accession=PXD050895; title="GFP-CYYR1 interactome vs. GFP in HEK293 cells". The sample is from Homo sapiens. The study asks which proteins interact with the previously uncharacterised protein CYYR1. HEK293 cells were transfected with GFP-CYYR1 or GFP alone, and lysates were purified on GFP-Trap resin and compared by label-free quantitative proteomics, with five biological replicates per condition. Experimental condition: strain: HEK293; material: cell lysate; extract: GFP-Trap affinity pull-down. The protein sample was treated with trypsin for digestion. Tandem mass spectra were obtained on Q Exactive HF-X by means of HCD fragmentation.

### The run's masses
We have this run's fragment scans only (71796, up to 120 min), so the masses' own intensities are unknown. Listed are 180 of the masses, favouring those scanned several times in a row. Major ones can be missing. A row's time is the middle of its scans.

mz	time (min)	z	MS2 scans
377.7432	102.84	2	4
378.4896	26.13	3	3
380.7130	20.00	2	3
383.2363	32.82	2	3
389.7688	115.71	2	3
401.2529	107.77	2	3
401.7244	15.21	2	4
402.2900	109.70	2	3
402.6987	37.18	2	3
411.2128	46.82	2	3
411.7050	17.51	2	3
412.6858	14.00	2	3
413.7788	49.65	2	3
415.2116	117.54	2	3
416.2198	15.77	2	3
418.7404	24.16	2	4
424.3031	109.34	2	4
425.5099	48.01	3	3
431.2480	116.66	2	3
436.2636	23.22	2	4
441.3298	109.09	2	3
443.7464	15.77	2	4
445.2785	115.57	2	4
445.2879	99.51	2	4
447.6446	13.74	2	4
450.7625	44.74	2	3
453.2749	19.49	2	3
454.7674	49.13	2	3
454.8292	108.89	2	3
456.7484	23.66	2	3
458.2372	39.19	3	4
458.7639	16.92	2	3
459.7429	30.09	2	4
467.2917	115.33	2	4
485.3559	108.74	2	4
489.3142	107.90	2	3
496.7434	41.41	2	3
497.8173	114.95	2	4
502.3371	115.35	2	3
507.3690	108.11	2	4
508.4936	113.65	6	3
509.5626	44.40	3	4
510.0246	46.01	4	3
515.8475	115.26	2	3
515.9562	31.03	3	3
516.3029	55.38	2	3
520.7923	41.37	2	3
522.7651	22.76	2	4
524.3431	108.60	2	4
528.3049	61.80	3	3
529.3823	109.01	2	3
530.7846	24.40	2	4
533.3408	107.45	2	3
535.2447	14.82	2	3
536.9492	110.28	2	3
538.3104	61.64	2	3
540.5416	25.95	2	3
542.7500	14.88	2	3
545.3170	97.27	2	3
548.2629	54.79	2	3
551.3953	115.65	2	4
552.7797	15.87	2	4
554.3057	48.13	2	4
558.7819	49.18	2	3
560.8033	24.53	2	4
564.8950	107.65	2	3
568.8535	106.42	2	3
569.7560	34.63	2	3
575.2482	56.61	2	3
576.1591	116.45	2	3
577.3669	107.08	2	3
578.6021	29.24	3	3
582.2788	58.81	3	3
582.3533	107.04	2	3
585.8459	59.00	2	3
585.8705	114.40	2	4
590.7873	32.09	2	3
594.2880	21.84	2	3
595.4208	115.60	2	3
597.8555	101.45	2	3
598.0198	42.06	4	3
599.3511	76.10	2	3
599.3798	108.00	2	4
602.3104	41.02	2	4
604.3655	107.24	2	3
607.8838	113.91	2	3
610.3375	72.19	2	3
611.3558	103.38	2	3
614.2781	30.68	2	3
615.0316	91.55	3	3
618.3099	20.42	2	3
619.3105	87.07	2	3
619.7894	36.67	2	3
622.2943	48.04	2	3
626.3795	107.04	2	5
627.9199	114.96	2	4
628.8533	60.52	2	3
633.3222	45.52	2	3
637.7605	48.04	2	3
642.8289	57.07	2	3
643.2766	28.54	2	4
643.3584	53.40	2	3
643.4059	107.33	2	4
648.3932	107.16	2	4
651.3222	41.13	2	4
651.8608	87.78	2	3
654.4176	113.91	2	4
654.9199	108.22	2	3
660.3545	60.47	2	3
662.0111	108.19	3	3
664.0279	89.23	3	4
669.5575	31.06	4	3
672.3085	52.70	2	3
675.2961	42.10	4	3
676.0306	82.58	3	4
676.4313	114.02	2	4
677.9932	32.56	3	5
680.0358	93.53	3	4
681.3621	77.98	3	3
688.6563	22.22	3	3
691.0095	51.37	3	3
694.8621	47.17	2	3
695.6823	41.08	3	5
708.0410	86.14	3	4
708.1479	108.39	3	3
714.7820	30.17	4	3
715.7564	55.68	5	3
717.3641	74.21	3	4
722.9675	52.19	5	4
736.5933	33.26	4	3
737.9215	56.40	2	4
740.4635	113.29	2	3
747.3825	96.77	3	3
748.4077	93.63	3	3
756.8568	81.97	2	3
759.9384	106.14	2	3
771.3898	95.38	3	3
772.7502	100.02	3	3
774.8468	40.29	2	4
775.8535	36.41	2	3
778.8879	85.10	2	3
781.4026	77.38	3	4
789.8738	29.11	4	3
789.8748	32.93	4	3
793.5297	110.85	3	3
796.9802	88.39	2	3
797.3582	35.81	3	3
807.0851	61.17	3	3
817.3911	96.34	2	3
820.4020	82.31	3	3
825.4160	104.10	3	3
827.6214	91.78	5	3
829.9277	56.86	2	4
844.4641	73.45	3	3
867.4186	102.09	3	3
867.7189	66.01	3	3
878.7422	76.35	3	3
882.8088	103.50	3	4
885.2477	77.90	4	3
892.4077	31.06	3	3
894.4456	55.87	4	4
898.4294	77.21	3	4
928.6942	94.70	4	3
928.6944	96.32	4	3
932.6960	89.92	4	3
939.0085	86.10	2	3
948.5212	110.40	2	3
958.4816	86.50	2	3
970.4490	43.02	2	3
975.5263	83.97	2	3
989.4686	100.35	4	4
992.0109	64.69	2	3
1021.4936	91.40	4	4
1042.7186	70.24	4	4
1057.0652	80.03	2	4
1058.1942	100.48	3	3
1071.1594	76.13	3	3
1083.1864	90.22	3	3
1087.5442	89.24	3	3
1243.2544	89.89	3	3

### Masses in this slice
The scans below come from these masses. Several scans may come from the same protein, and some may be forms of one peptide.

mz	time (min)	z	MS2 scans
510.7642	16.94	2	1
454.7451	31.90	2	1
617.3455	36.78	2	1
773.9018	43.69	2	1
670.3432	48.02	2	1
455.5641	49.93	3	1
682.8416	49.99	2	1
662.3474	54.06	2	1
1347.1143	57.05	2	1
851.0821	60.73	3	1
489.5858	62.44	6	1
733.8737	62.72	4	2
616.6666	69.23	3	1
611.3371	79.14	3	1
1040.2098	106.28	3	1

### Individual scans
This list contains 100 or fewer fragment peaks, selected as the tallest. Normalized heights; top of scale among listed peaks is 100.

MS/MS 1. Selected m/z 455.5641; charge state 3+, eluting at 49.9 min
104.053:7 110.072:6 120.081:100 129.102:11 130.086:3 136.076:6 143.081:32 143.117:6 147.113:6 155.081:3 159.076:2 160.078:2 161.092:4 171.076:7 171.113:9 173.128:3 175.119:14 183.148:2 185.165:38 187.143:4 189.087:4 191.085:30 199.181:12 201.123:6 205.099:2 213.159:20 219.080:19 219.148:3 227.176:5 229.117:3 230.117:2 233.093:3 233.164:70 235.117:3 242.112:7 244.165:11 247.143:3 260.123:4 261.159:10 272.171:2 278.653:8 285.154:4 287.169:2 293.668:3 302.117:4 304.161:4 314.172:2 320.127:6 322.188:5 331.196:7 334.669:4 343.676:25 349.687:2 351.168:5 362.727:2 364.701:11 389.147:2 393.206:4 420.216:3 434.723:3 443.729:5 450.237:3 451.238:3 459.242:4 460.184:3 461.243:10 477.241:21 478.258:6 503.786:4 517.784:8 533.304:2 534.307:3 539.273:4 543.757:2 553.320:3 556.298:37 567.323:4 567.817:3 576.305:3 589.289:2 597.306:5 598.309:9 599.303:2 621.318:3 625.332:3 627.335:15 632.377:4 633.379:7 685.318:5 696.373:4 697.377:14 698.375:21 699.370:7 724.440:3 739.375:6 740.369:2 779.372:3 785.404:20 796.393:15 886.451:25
Candidate: FISMTSAAPHFR
Probability correct: 99%
Source protein: EEF1A lysine methyltransferase 4 (EEF1AKMT4, P0DPD7)
Ion assignments: 120.081 is F immonium, 233.164 is a2, 556.298 is y4, 143.081 is internal AA, 191.085 is internal SM-CO, 886.451 is y8, 698.375 is y6, 785.404 is y7, 219.080 is internal SM, 627.335 is y5, 175.119 is y1, 261.159 is b2, 278.653 is y4++, 104.053 is M immonium, 171.076 is internal TS-H2O, 242.112 is internal TSA-H2O, 110.072 is H immonium, 201.123 is internal IS, 320.127 is internal SMT, 443.729 is y8++, 322.188 is y2, 302.117 is internal SMT-H2O, 260.123 is internal TSA, 161.092 is internal TS-CO, 189.087 is internal TS, 393.206 is y7++, 459.242 is y3, 539.273 is y4-NH3, 235.117 is internal PH, 434.723 is y8-H2O++, 233.093 is internal MT, 173.128 is internal IS-CO, 349.687 is y6++, 314.172 is y5++, 159.076 is internal SA, 543.757 is y10-H2O++, 205.099 is internal MT-CO
Probably co-isolated: LGNFFSPK, 2+, precursor 455.24. Ions: 147.113 is y1, 171.113 is b2, 244.165 is y2, 285.154 is b3, 331.196 is y3, 625.332 is y5, 739.375 is y6, 796.393 is y7

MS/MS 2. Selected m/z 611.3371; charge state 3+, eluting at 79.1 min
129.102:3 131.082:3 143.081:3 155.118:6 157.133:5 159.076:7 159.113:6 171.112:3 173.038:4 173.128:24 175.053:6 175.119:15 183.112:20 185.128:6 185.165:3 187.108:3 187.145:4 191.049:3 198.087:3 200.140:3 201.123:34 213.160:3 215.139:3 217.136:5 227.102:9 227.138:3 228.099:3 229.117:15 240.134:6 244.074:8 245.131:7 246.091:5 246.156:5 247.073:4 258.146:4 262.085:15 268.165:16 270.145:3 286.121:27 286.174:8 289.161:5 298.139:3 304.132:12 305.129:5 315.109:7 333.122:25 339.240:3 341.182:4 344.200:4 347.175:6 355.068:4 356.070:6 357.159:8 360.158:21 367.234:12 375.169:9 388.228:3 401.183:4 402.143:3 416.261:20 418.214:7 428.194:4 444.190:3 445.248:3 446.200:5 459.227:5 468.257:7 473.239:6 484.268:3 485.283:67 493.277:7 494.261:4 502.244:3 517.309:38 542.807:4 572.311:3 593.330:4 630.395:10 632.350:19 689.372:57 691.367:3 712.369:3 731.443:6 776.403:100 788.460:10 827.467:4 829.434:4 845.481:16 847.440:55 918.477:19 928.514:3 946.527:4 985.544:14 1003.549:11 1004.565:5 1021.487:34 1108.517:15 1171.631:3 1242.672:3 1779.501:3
Candidate: LDMLVASVGTGGTITGIAR
Probability correct: 99%
Source protein: Cystathionine beta-synthase (CBS, P35520)
Ion assignments: 517.309 is y5, 201.123 is a2, 360.158 is b3, 416.261 is y4, 845.481 is y9, 175.119 is y1, 229.117 is b2, 985.544 is y11-H2O, 1003.549 is y11, 630.395 is y6, 788.460 is y8, 493.277 is y11-H2O++, 240.134 is internal VAS-H2O, 731.443 is y7, 473.239 is b4, 459.227 is internal DMLV, 246.156 is y2, 827.467 is y9-H2O, 946.527 is y10, 344.200 is internal MLV, 258.146 is internal VAS, 542.807 is y12-H2O++, 445.248 is a4, 928.514 is y10-H2O, 1171.631 is y13-H2O, 572.311 is b5, 712.369 is b7-H2O, 1242.672 is y14-H2O

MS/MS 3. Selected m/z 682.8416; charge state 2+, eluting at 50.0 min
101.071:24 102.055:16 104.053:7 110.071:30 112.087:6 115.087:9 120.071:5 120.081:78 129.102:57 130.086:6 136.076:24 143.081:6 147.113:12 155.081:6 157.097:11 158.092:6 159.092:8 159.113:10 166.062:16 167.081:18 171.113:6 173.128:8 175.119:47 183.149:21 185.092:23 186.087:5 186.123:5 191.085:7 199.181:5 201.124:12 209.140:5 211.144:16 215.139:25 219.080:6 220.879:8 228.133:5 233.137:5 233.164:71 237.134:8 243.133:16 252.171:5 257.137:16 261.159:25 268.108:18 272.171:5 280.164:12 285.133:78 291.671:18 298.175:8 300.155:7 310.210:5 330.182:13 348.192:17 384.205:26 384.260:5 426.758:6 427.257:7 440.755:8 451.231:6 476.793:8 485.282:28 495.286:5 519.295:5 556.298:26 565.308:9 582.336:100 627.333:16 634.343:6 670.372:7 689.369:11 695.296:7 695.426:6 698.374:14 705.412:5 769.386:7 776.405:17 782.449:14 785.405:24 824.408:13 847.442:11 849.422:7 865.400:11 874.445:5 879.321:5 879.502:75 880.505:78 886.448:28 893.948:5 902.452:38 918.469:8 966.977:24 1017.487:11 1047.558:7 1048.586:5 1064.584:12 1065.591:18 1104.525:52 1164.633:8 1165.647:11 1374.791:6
The same neutral mass as scan 1, in a different charge state and at about the same time. Recurring here: that scan's b2, y1, y4, y5, y6, y7 and y8.
Candidate: FISMTSAAPHFR
Probability correct: 99%
Source protein: EEF1A lysine methyltransferase 4 (EEF1AKMT4, P0DPD7)
Ion assignments: 120.081 is F immonium, 233.164 is a2, 1104.525 is y10, 175.119 is y1, 110.071 is H immonium, 886.448 is y8, 556.298 is y4, 384.205 is y7-H2O++, 261.159 is b2, 785.405 is y7, 348.192 is b3, 627.333 is y5, 698.374 is y6, 330.182 is b3-H2O, 1017.487 is y9, 104.053 is M immonium, 112.087 is R-NH3 immonium, 158.092 is y1-NH3

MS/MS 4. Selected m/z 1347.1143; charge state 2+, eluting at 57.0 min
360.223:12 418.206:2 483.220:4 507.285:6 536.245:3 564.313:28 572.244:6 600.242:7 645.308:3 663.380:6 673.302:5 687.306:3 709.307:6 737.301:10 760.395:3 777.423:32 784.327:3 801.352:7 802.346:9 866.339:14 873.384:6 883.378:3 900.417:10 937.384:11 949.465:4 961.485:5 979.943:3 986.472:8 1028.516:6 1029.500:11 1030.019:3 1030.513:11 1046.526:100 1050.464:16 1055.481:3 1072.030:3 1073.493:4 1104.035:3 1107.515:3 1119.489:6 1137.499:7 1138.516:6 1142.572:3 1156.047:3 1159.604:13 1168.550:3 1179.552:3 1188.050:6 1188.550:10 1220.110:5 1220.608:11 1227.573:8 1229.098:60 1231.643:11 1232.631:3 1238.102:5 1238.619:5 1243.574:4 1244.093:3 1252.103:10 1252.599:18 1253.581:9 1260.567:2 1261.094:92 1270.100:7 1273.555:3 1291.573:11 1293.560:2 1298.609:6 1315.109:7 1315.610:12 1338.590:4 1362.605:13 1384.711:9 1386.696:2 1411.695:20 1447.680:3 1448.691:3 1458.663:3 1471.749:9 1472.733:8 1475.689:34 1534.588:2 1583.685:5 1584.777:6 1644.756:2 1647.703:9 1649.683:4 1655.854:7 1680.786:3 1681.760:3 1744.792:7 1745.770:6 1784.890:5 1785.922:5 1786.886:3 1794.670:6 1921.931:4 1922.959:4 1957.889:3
Candidate: unidentified

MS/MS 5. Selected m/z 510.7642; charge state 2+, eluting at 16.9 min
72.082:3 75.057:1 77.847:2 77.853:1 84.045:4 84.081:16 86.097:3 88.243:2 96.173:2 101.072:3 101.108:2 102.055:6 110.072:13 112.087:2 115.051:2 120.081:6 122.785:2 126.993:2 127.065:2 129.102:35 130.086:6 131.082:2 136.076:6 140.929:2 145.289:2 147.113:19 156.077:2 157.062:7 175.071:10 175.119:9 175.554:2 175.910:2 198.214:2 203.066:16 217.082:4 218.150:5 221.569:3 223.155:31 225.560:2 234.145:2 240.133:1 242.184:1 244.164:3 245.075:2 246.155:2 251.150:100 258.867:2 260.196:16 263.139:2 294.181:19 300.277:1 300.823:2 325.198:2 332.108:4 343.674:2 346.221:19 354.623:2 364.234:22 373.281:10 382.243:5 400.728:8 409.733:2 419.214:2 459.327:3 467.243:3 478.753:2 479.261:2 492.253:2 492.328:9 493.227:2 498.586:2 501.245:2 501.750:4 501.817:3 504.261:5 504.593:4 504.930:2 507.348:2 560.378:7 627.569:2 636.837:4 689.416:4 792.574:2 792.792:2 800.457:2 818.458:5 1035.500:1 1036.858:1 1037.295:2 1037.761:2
Candidate: SDEETLKAK
Probability correct: 99%
Source protein: Replication factor C subunit 1 (RFC1, P35251)
Ion assignments: 129.102 is y1-H2O, 147.113 is y1, 84.081 is K-NH3 immonium, 203.066 is b2, 175.071 is a2, 400.728 is y7-H2O++, 560.378 is y5, 130.086 is y1-NH3, 102.055 is E immonium, 218.150 is y2, 818.458 is y7, 501.750 is precursor-H2O++, 84.045 is E-H2O immonium, 332.108 is b3, 689.416 is y6, 467.243 is y8++, 86.097 is L/I immonium, 459.327 is y4, 101.108 is K immonium, 409.733 is y7++, 800.457 is y7-H2O

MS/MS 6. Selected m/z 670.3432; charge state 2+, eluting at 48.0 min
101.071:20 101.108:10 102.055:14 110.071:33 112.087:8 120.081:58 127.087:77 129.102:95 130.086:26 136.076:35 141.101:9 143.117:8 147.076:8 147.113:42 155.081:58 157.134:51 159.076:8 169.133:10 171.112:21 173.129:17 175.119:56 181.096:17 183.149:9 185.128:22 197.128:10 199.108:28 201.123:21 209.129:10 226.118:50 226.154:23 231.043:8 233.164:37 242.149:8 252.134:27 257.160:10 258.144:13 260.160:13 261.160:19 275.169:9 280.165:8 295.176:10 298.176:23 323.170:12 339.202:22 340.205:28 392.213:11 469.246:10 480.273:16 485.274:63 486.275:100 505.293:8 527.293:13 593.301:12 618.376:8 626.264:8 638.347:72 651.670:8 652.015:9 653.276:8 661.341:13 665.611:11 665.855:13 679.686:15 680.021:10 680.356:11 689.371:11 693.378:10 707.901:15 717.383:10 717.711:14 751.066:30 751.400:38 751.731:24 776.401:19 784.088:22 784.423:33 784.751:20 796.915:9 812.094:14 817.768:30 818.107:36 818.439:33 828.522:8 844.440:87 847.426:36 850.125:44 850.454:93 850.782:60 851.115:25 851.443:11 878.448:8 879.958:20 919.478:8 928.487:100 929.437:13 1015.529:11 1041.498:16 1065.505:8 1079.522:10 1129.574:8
Candidate: FLSDRWM(+15.99)LQK
Probability correct: 90%
Source protein: Cystathionine beta-synthase (CBS, P35520)
Ion assignments: 129.102 is y1-H2O, 120.081 is F immonium, 147.113 is y1, 233.164 is a2, 130.086 is y1-NH3, 101.071 is Q immonium, 261.160 is b2, 661.341 is precursor-H2O++, 258.144 is y2-NH3, 1015.529 is y8-CH4SO, 257.160 is y2-H2O, 101.108 is K immonium, 1079.522 is y8, 275.169 is y2, 1065.505 is b8, 1129.574 is b9-CH4SO, 112.087 is R-NH3 immonium

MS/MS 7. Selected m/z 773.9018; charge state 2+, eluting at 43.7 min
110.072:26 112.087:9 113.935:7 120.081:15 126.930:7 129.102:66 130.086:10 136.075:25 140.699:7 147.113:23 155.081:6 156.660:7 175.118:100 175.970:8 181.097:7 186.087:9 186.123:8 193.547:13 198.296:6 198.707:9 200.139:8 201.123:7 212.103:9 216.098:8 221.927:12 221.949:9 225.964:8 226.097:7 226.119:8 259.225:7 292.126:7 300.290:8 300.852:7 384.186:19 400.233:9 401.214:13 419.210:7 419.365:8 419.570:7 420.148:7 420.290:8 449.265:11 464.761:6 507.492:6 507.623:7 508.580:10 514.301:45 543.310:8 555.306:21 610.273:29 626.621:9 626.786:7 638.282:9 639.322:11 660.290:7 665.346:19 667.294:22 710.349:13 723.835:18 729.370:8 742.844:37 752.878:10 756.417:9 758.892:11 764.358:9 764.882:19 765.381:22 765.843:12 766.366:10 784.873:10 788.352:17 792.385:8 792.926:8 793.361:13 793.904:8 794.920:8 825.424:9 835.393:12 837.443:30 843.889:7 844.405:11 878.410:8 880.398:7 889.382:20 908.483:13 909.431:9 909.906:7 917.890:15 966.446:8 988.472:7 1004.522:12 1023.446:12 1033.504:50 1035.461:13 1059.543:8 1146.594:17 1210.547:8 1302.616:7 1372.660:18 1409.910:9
Candidate: (+42.01)-ASPGAGRAPPELPER
Probability correct: 90%
Source protein: EEF1A lysine methyltransferase 4 (EEF1AKMT4, P0DPD7) (or a close relative)
Ion assignments: 175.118 is y1, 1033.504 is b11, 514.301 is y4, 837.443 is y7, 765.381 is precursor-NH3++, 384.186 is y3-NH3, 764.882 is precursor-H2O++, 665.346 is y13-NH3++, 1372.660 is b14, 1146.594 is b12, 710.349 is b8, 401.214 is y3, 908.483 is y8, 639.322 is b7, 112.087 is R-NH3 immonium, 186.087 is internal GAG, 226.119 is internal PGA

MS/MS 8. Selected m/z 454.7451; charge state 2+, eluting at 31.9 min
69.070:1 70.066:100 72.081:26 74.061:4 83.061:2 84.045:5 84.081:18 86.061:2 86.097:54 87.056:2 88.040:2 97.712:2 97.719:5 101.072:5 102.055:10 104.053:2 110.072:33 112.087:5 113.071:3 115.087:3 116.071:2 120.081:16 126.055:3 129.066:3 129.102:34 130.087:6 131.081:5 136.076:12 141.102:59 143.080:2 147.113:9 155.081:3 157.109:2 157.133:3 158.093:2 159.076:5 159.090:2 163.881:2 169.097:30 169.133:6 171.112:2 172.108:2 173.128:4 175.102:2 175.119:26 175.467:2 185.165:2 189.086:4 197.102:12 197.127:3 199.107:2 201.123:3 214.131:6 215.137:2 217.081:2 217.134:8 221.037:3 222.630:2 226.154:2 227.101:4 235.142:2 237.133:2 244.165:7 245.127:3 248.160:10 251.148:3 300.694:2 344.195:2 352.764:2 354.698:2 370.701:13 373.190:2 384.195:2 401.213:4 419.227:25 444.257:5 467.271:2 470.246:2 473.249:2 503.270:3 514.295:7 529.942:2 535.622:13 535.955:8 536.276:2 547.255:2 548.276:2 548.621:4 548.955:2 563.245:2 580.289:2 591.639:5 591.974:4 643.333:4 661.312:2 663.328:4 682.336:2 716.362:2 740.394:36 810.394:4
Relative to scan 7, the neutral mass is about 638.31 Da lighter. Shared peaks include that scan's y1, y3 and y4.
Candidate: APPELPER
Probability correct: 99%
Source protein: EEF1A lysine methyltransferase 4 (EEF1AKMT4, P0DPD7) (or a close relative)
Ion assignments: 70.066 is P immonium, 141.102 is a2, 86.097 is L/I immonium, 740.394 is y6, 169.097 is b2, 175.119 is y1, 419.227 is y7++, 370.701 is y6++, 102.055 is E immonium, 514.295 is y4, 84.045 is E-H2O immonium, 112.087 is R-NH3 immonium, 401.213 is y3, 227.101 is internal PE, 643.333 is y5, 199.107 is internal PE-CO, 158.093 is y1-NH3, 157.109 is y1-H2O, 716.362 is b7-H2O

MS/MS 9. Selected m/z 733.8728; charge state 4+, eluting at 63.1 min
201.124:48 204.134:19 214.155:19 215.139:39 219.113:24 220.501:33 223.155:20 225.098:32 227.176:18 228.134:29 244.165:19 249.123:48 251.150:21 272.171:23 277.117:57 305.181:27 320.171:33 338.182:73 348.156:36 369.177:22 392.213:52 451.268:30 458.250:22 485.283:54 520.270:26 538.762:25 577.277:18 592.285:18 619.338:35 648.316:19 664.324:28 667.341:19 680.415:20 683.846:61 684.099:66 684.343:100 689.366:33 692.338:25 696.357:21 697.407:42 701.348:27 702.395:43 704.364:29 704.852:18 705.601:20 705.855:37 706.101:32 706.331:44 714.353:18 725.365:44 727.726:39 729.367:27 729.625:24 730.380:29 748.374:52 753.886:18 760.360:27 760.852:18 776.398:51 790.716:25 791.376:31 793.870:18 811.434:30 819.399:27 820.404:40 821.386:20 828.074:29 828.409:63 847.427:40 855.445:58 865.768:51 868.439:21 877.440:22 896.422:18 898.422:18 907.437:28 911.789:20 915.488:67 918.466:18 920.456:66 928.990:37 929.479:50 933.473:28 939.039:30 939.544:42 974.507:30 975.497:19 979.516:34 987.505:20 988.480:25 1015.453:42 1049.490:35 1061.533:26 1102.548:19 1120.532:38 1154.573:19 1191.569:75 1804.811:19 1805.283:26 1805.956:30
Candidate: LSHILEMDHFALVVHEQIQYHSTGK
Probability correct: 99%
Source protein: Cystathionine beta-synthase (CBS, P35520)
Ion assignments: 338.182 is b3, 684.099 is y23++++ isotope, 920.456 is y16-NH3++, 828.409 is y21+++ isotope, 683.846 is y23++++, 855.445 is y15++, 392.213 is y4, 865.768 is y22+++, 929.479 is b24+++, 201.124 is b2, 820.404 is y7, 1120.532 is y19++, 705.855 is y24++++ isotope, 928.990 is y16++, 320.171 is b3-H2O, 706.101 is y24++++ 2nd isotope, 811.434 is y14-NH3++, 451.268 is b4, 704.364 is b12++, 828.074 is y21+++, 933.473 is y8, 664.324 is y11++, 305.181 is y3, 729.367 is precursor-H2O++++, 1061.533 is y9, 538.762 is b9++, 692.338 is y6, 729.625 is precursor-NH3++++, 705.601 is y24++++, 204.134 is y2, 667.341 is b17+++, 753.886 is b13++, 704.852 is y12-H2O++
Probably co-isolated: FEAAETLEEAAMR, 2+, precursor 734.34. Ions: 277.117 is b2, 348.156 is b3, 577.277 is y5, 819.399 is y7, 1049.490 is y9, 1191.569 is y11

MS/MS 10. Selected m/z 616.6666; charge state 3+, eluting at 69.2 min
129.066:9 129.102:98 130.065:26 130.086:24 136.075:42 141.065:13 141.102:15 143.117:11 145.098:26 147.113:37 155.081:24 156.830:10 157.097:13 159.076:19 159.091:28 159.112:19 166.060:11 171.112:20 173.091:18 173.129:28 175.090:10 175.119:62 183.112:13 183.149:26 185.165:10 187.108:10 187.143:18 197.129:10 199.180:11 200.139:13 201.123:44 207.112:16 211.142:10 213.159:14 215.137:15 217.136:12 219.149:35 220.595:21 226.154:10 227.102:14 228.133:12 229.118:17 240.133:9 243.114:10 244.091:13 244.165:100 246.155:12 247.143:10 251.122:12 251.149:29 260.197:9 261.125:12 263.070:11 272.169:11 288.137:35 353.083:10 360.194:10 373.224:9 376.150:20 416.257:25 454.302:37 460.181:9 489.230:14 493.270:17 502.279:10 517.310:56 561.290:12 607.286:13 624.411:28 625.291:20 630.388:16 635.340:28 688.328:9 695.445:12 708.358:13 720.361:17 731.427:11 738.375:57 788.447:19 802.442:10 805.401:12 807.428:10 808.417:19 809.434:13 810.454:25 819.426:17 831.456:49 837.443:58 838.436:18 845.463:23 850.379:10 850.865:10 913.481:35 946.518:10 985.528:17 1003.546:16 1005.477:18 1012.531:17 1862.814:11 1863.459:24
Against scan 2, the neutral mass is about 15.99 Da heavier. Shared peaks include that scan's y4, y5, y6, y7, y8, y9, y10 and y11. Shifted by that mass: scan 2's b3 to 376.150, b4 to 489.230.
Candidate: LDM(+15.99)LVASVGTGGTITGIAR
Probability correct: 99%
Source protein: Cystathionine beta-synthase (CBS, P35520)
Ion assignments: 175.119 is y1, 517.310 is y5, 201.123 is a2, 810.454 is y17++, 416.257 is y4, 845.463 is y9, 376.150 is b3, 788.447 is y8, 229.118 is b2, 985.528 is y11-H2O, 493.270 is y11-H2O++, 1003.546 is y11, 630.388 is y6, 489.230 is b4, 246.155 is y2, 731.427 is y7, 502.279 is y11++, 946.518 is y10

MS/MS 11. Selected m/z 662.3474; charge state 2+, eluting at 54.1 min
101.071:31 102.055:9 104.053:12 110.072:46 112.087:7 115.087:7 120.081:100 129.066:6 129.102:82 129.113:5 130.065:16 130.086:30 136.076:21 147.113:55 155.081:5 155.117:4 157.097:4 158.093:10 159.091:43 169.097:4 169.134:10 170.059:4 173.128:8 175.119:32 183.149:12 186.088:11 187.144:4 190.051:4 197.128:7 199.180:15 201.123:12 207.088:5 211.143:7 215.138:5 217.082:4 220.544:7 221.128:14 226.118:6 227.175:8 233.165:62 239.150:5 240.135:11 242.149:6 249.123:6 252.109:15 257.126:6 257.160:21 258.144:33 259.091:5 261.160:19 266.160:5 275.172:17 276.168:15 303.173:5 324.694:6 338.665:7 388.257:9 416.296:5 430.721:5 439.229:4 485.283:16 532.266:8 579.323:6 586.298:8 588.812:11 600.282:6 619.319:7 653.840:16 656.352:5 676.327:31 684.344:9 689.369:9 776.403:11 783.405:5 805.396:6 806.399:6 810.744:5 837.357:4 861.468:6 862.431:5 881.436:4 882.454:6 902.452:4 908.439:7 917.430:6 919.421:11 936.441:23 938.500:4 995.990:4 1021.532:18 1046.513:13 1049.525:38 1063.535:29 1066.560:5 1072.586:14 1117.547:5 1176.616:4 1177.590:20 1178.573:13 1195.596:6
Compared with scan 6, this peptide measures about 15.99 Da lighter. The peaks in common include that scan's b2, y1 and y2. Shifted by that mass: that scan's b8 to 1049.525, y8 to 1063.535.
Candidate: FLSDRWMLQK
Probability correct: 99%
Source protein: Cystathionine beta-synthase (CBS, P35520)
Ion assignments: 120.081 is F immonium, 129.102 is y1-H2O, 233.165 is a2, 147.113 is y1, 159.091 is W immonium, 1049.525 is b8, 258.144 is y2-NH3, 101.071 is Q immonium, 130.086 is y1-NH3, 1063.535 is y8, 936.441 is b7, 257.160 is y2-H2O, 1177.590 is b9, 261.160 is b2, 1021.532 is a8, 275.172 is y2, 653.840 is precursor-NH3++, 1046.513 is y8-NH3, 201.123 is internal LS, 104.053 is M immonium, 588.812 is y9++, 919.421 is b7-NH3, 388.257 is y3, 173.128 is internal LS-CO, 532.266 is y8++, 112.087 is R-NH3 immonium, 908.439 is a7, 619.319 is b5, 242.149 is internal LQ, 861.468 is y6, 805.396 is b6, 129.113 is R immonium, 1176.616 is y9

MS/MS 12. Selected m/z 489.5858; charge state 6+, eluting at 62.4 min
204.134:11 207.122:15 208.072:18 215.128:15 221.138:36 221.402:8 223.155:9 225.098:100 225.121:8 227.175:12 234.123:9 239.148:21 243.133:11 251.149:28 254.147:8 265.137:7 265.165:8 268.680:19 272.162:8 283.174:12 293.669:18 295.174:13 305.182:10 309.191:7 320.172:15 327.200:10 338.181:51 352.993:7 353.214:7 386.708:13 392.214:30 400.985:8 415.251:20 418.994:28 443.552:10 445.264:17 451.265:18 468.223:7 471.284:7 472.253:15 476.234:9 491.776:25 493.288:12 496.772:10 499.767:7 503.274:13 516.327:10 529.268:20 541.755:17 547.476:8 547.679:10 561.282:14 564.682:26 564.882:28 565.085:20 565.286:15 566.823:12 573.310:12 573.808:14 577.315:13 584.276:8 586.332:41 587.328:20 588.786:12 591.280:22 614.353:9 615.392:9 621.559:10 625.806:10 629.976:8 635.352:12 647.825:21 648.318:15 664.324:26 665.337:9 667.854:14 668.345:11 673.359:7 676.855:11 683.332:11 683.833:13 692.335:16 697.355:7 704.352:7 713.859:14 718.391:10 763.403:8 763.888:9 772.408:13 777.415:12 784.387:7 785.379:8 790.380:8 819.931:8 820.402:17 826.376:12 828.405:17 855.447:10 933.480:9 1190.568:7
The same neutral mass as scan 9, in a different charge state. The peaks in common include that scan's y2, y3, y4, y6, y7, y8, y11++ and y15++.
Candidate: LSHILEMDHFALVVHEQIQYHSTGK
Probability correct: 99%
Source protein: Cystathionine beta-synthase (CBS, P35520)
Ion assignments: 338.181 is b3, 392.214 is y4, 664.324 is y11++, 647.825 is b11++, 529.268 is y5, 451.265 is b4, 820.402 is y7, 692.335 is y6, 320.172 is b3-H2O, 713.859 is y12++, 204.134 is y2, 855.447 is y15++, 305.182 is y3, 665.337 is y17+++, 476.234 is y12+++, 933.480 is y8, 790.380 is y20+++, 819.931 is y14++, 763.403 is y13++, 265.137 is y5++, 1190.568 is y10, 704.352 is b12++

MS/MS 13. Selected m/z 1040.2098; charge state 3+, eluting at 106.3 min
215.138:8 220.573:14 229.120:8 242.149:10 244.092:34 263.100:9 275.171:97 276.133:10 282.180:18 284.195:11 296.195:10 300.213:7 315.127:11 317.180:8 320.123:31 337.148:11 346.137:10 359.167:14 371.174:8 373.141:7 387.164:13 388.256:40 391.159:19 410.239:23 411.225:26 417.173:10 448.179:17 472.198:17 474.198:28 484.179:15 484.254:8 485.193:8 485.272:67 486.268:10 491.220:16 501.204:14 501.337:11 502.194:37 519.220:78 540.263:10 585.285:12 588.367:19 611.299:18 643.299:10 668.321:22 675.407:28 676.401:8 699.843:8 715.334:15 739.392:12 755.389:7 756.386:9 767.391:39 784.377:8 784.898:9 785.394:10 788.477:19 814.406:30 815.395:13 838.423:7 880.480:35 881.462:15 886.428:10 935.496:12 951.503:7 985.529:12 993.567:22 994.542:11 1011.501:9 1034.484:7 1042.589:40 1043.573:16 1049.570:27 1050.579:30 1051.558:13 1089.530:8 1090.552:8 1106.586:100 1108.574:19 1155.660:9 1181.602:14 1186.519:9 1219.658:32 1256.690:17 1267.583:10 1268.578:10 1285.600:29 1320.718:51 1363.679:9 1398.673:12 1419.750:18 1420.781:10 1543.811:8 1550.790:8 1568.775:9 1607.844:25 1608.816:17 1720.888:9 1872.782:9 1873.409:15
Candidate: GFDQAPVVDEAGVILGMVTLGNM(+15.99)LSSLLAGK
Probability correct: 99%
Source protein: Cystathionine beta-synthase (CBS, P35520)
Ion assignments: 1106.586 is y11, 275.171 is y3, 519.220 is b5, 1320.718 is y13, 1042.589 is y11-CH4SO, 388.256 is y4, 767.391 is y15-NH3++, 502.194 is b5-NH3, 244.092 is internal DQ, 1219.658 is y12, 320.123 is b3, 814.406 is b8, 1050.579 is y10 isotope, 1285.600 is b13, 675.407 is y7, 1049.570 is y10, 411.225 is internal PVVD, 1607.844 is y16, 391.159 is internal FDQ, 788.477 is y8, 588.367 is y6, 611.299 is internal PVVDEA, 448.179 is b4, 491.220 is a5, 715.334 is b7, 501.204 is b5-H2O, 1398.673 is b14, 284.195 is internal ILG, 501.337 is y5, 315.127 is internal DQA, 296.195 is internal PVV, 540.263 is internal PVVDE, 242.149 is internal LAG, 1267.583 is b13-H2O, 1268.578 is b13-NH3, 1568.775 is b16, 263.100 is internal FD, 1186.519 is b12, 215.138 is internal TL, 1550.790 is b16-H2O

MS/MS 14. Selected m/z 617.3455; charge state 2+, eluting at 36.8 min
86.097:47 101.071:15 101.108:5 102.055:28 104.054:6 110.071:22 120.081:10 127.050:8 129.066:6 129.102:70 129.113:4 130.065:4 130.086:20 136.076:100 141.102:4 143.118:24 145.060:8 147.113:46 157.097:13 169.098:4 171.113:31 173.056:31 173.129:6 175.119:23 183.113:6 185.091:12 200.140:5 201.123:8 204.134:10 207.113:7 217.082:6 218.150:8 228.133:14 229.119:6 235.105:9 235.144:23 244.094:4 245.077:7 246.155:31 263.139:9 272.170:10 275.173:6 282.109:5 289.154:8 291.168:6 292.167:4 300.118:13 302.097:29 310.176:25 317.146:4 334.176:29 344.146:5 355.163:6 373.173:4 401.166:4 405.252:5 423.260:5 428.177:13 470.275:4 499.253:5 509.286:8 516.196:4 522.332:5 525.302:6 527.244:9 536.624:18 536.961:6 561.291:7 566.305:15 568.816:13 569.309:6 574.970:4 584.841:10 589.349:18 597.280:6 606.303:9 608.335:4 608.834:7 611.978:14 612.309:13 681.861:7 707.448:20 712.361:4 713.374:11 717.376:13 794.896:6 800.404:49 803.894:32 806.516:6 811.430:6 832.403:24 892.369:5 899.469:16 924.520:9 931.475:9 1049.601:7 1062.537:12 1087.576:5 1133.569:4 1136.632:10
Candidate: PSDQVGKVIYK
Probability correct: 99%
Source protein: Cystathionine beta-synthase (CBS, P35520)
Ion assignments: 136.076 is Y immonium, 129.102 is y1-H2O, 86.097 is L/I immonium, 147.113 is y1, 310.176 is y2, 130.086 is y1-NH3, 707.448 is y6, 101.071 is Q immonium, 157.097 is a2, 568.816 is y10++, 428.177 is b4, 300.118 is b3, 185.091 is b2, 1136.632 is y10, 924.520 is b9, 527.244 is b5, 608.834 is precursor-NH3++, 1049.601 is y9, 811.430 is b8, 525.302 is y9++, 806.516 is y7, 423.260 is y3, 282.109 is b3-H2O, 1087.576 is b10, 101.108 is K immonium, 522.332 is y4, 499.253 is a5, 405.252 is y3-H2O, 292.167 is y2-H2O, 712.361 is b7, 608.335 is precursor-H2O++

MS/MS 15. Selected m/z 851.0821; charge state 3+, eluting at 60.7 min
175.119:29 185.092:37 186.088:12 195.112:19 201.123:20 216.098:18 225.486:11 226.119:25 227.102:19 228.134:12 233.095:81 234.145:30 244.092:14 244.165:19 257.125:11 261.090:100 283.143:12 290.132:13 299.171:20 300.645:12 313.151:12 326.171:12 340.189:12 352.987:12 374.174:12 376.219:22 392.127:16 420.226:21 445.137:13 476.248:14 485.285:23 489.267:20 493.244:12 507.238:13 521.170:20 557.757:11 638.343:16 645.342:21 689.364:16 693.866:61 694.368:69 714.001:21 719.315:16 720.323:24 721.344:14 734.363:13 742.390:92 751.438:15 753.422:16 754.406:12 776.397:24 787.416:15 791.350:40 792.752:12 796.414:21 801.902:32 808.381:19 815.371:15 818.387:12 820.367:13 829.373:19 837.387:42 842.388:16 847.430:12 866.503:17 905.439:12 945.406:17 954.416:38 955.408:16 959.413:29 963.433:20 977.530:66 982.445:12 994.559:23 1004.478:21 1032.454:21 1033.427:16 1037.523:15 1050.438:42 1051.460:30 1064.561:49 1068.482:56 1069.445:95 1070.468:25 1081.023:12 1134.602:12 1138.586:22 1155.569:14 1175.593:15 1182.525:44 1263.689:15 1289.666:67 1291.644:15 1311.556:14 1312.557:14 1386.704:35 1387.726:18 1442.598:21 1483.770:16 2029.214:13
Candidate: EMSDLNKYSPPPQSPELYVAASK
Probability correct: 99%
Source protein: N-alpha-acetyltransferase 35, NatC auxiliary subunit (NAA35, Q5VZE5)
Ion assignments: 261.090 is b2, 742.390 is y14++, 233.095 is a2, 694.368 is y13++ isotope, 1289.666 is y12, 977.530 is y9, 693.866 is y13++, 1068.482 is b9, 1064.561 is y10, 1050.438 is b9-H2O, 1386.704 is y13, 234.145 is y2, 1051.460 is b9-NH3, 376.219 is y4, 645.342 is y12++, 420.226 is internal PPPQ, 963.433 is b8-H2O, 489.267 is y9++, 638.343 is y6, 1483.770 is y14, 1175.593 is y11-NH3, 751.438 is y7, 476.248 is internal KYSP, 445.137 is b4-H2O, 313.151 is internal PQS, 340.189 is internal PEL, 493.244 is internal NKYS, 818.387 is b7

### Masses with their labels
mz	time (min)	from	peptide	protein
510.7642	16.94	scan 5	SDEETLKAK	RFC1
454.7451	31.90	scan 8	APPELPER	EEF1AKMT4 (or a close relative)
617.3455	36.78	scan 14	PSDQVGKVIYK	CBS
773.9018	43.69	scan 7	(+42.01)-ASPGAGRAPPELPER	EEF1AKMT4 (or a close relative)
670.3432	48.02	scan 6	FLSDRWM(+15.99)LQK	CBS
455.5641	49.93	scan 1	FISMTSAAPHFR	EEF1AKMT4
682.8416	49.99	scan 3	FISMTSAAPHFR	EEF1AKMT4
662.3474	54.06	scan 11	FLSDRWMLQK	CBS
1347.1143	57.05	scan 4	unassigned	-
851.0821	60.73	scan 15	EMSDLNKYSPPPQSPELYVAASK	NAA35
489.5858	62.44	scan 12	LSHILEMDHFALVVHEQIQYHSTGK	CBS
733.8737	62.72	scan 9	LSHILEMDHFALVVHEQIQYHSTGK	CBS
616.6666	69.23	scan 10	LDM(+15.99)LVASVGTGGTITGIAR	CBS
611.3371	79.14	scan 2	LDMLVASVGTGGTITGIAR	CBS
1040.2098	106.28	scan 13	GFDQAPVVDEAGVILGMVTLGNM(+15.99)LSSLLAGK	CBS

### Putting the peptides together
- Scans 1, 3, 7 and 8: 3 peptides of EEF1A lysine methyltransferase 4 (EEF1AKMT4, P0DPD7). These scans cover residues 2-16 and 171-182 of its 255 residues. 2 of the peptides could also come from a close relative.
- Scans 2, 6, 9, 10, 11, 12, 13 and 14: 5 peptides of Cystathionine beta-synthase (CBS, P35520). These scans cover residues 248-266, 385-394, 442-472, 475-485 and 499-523 of its 551 residues.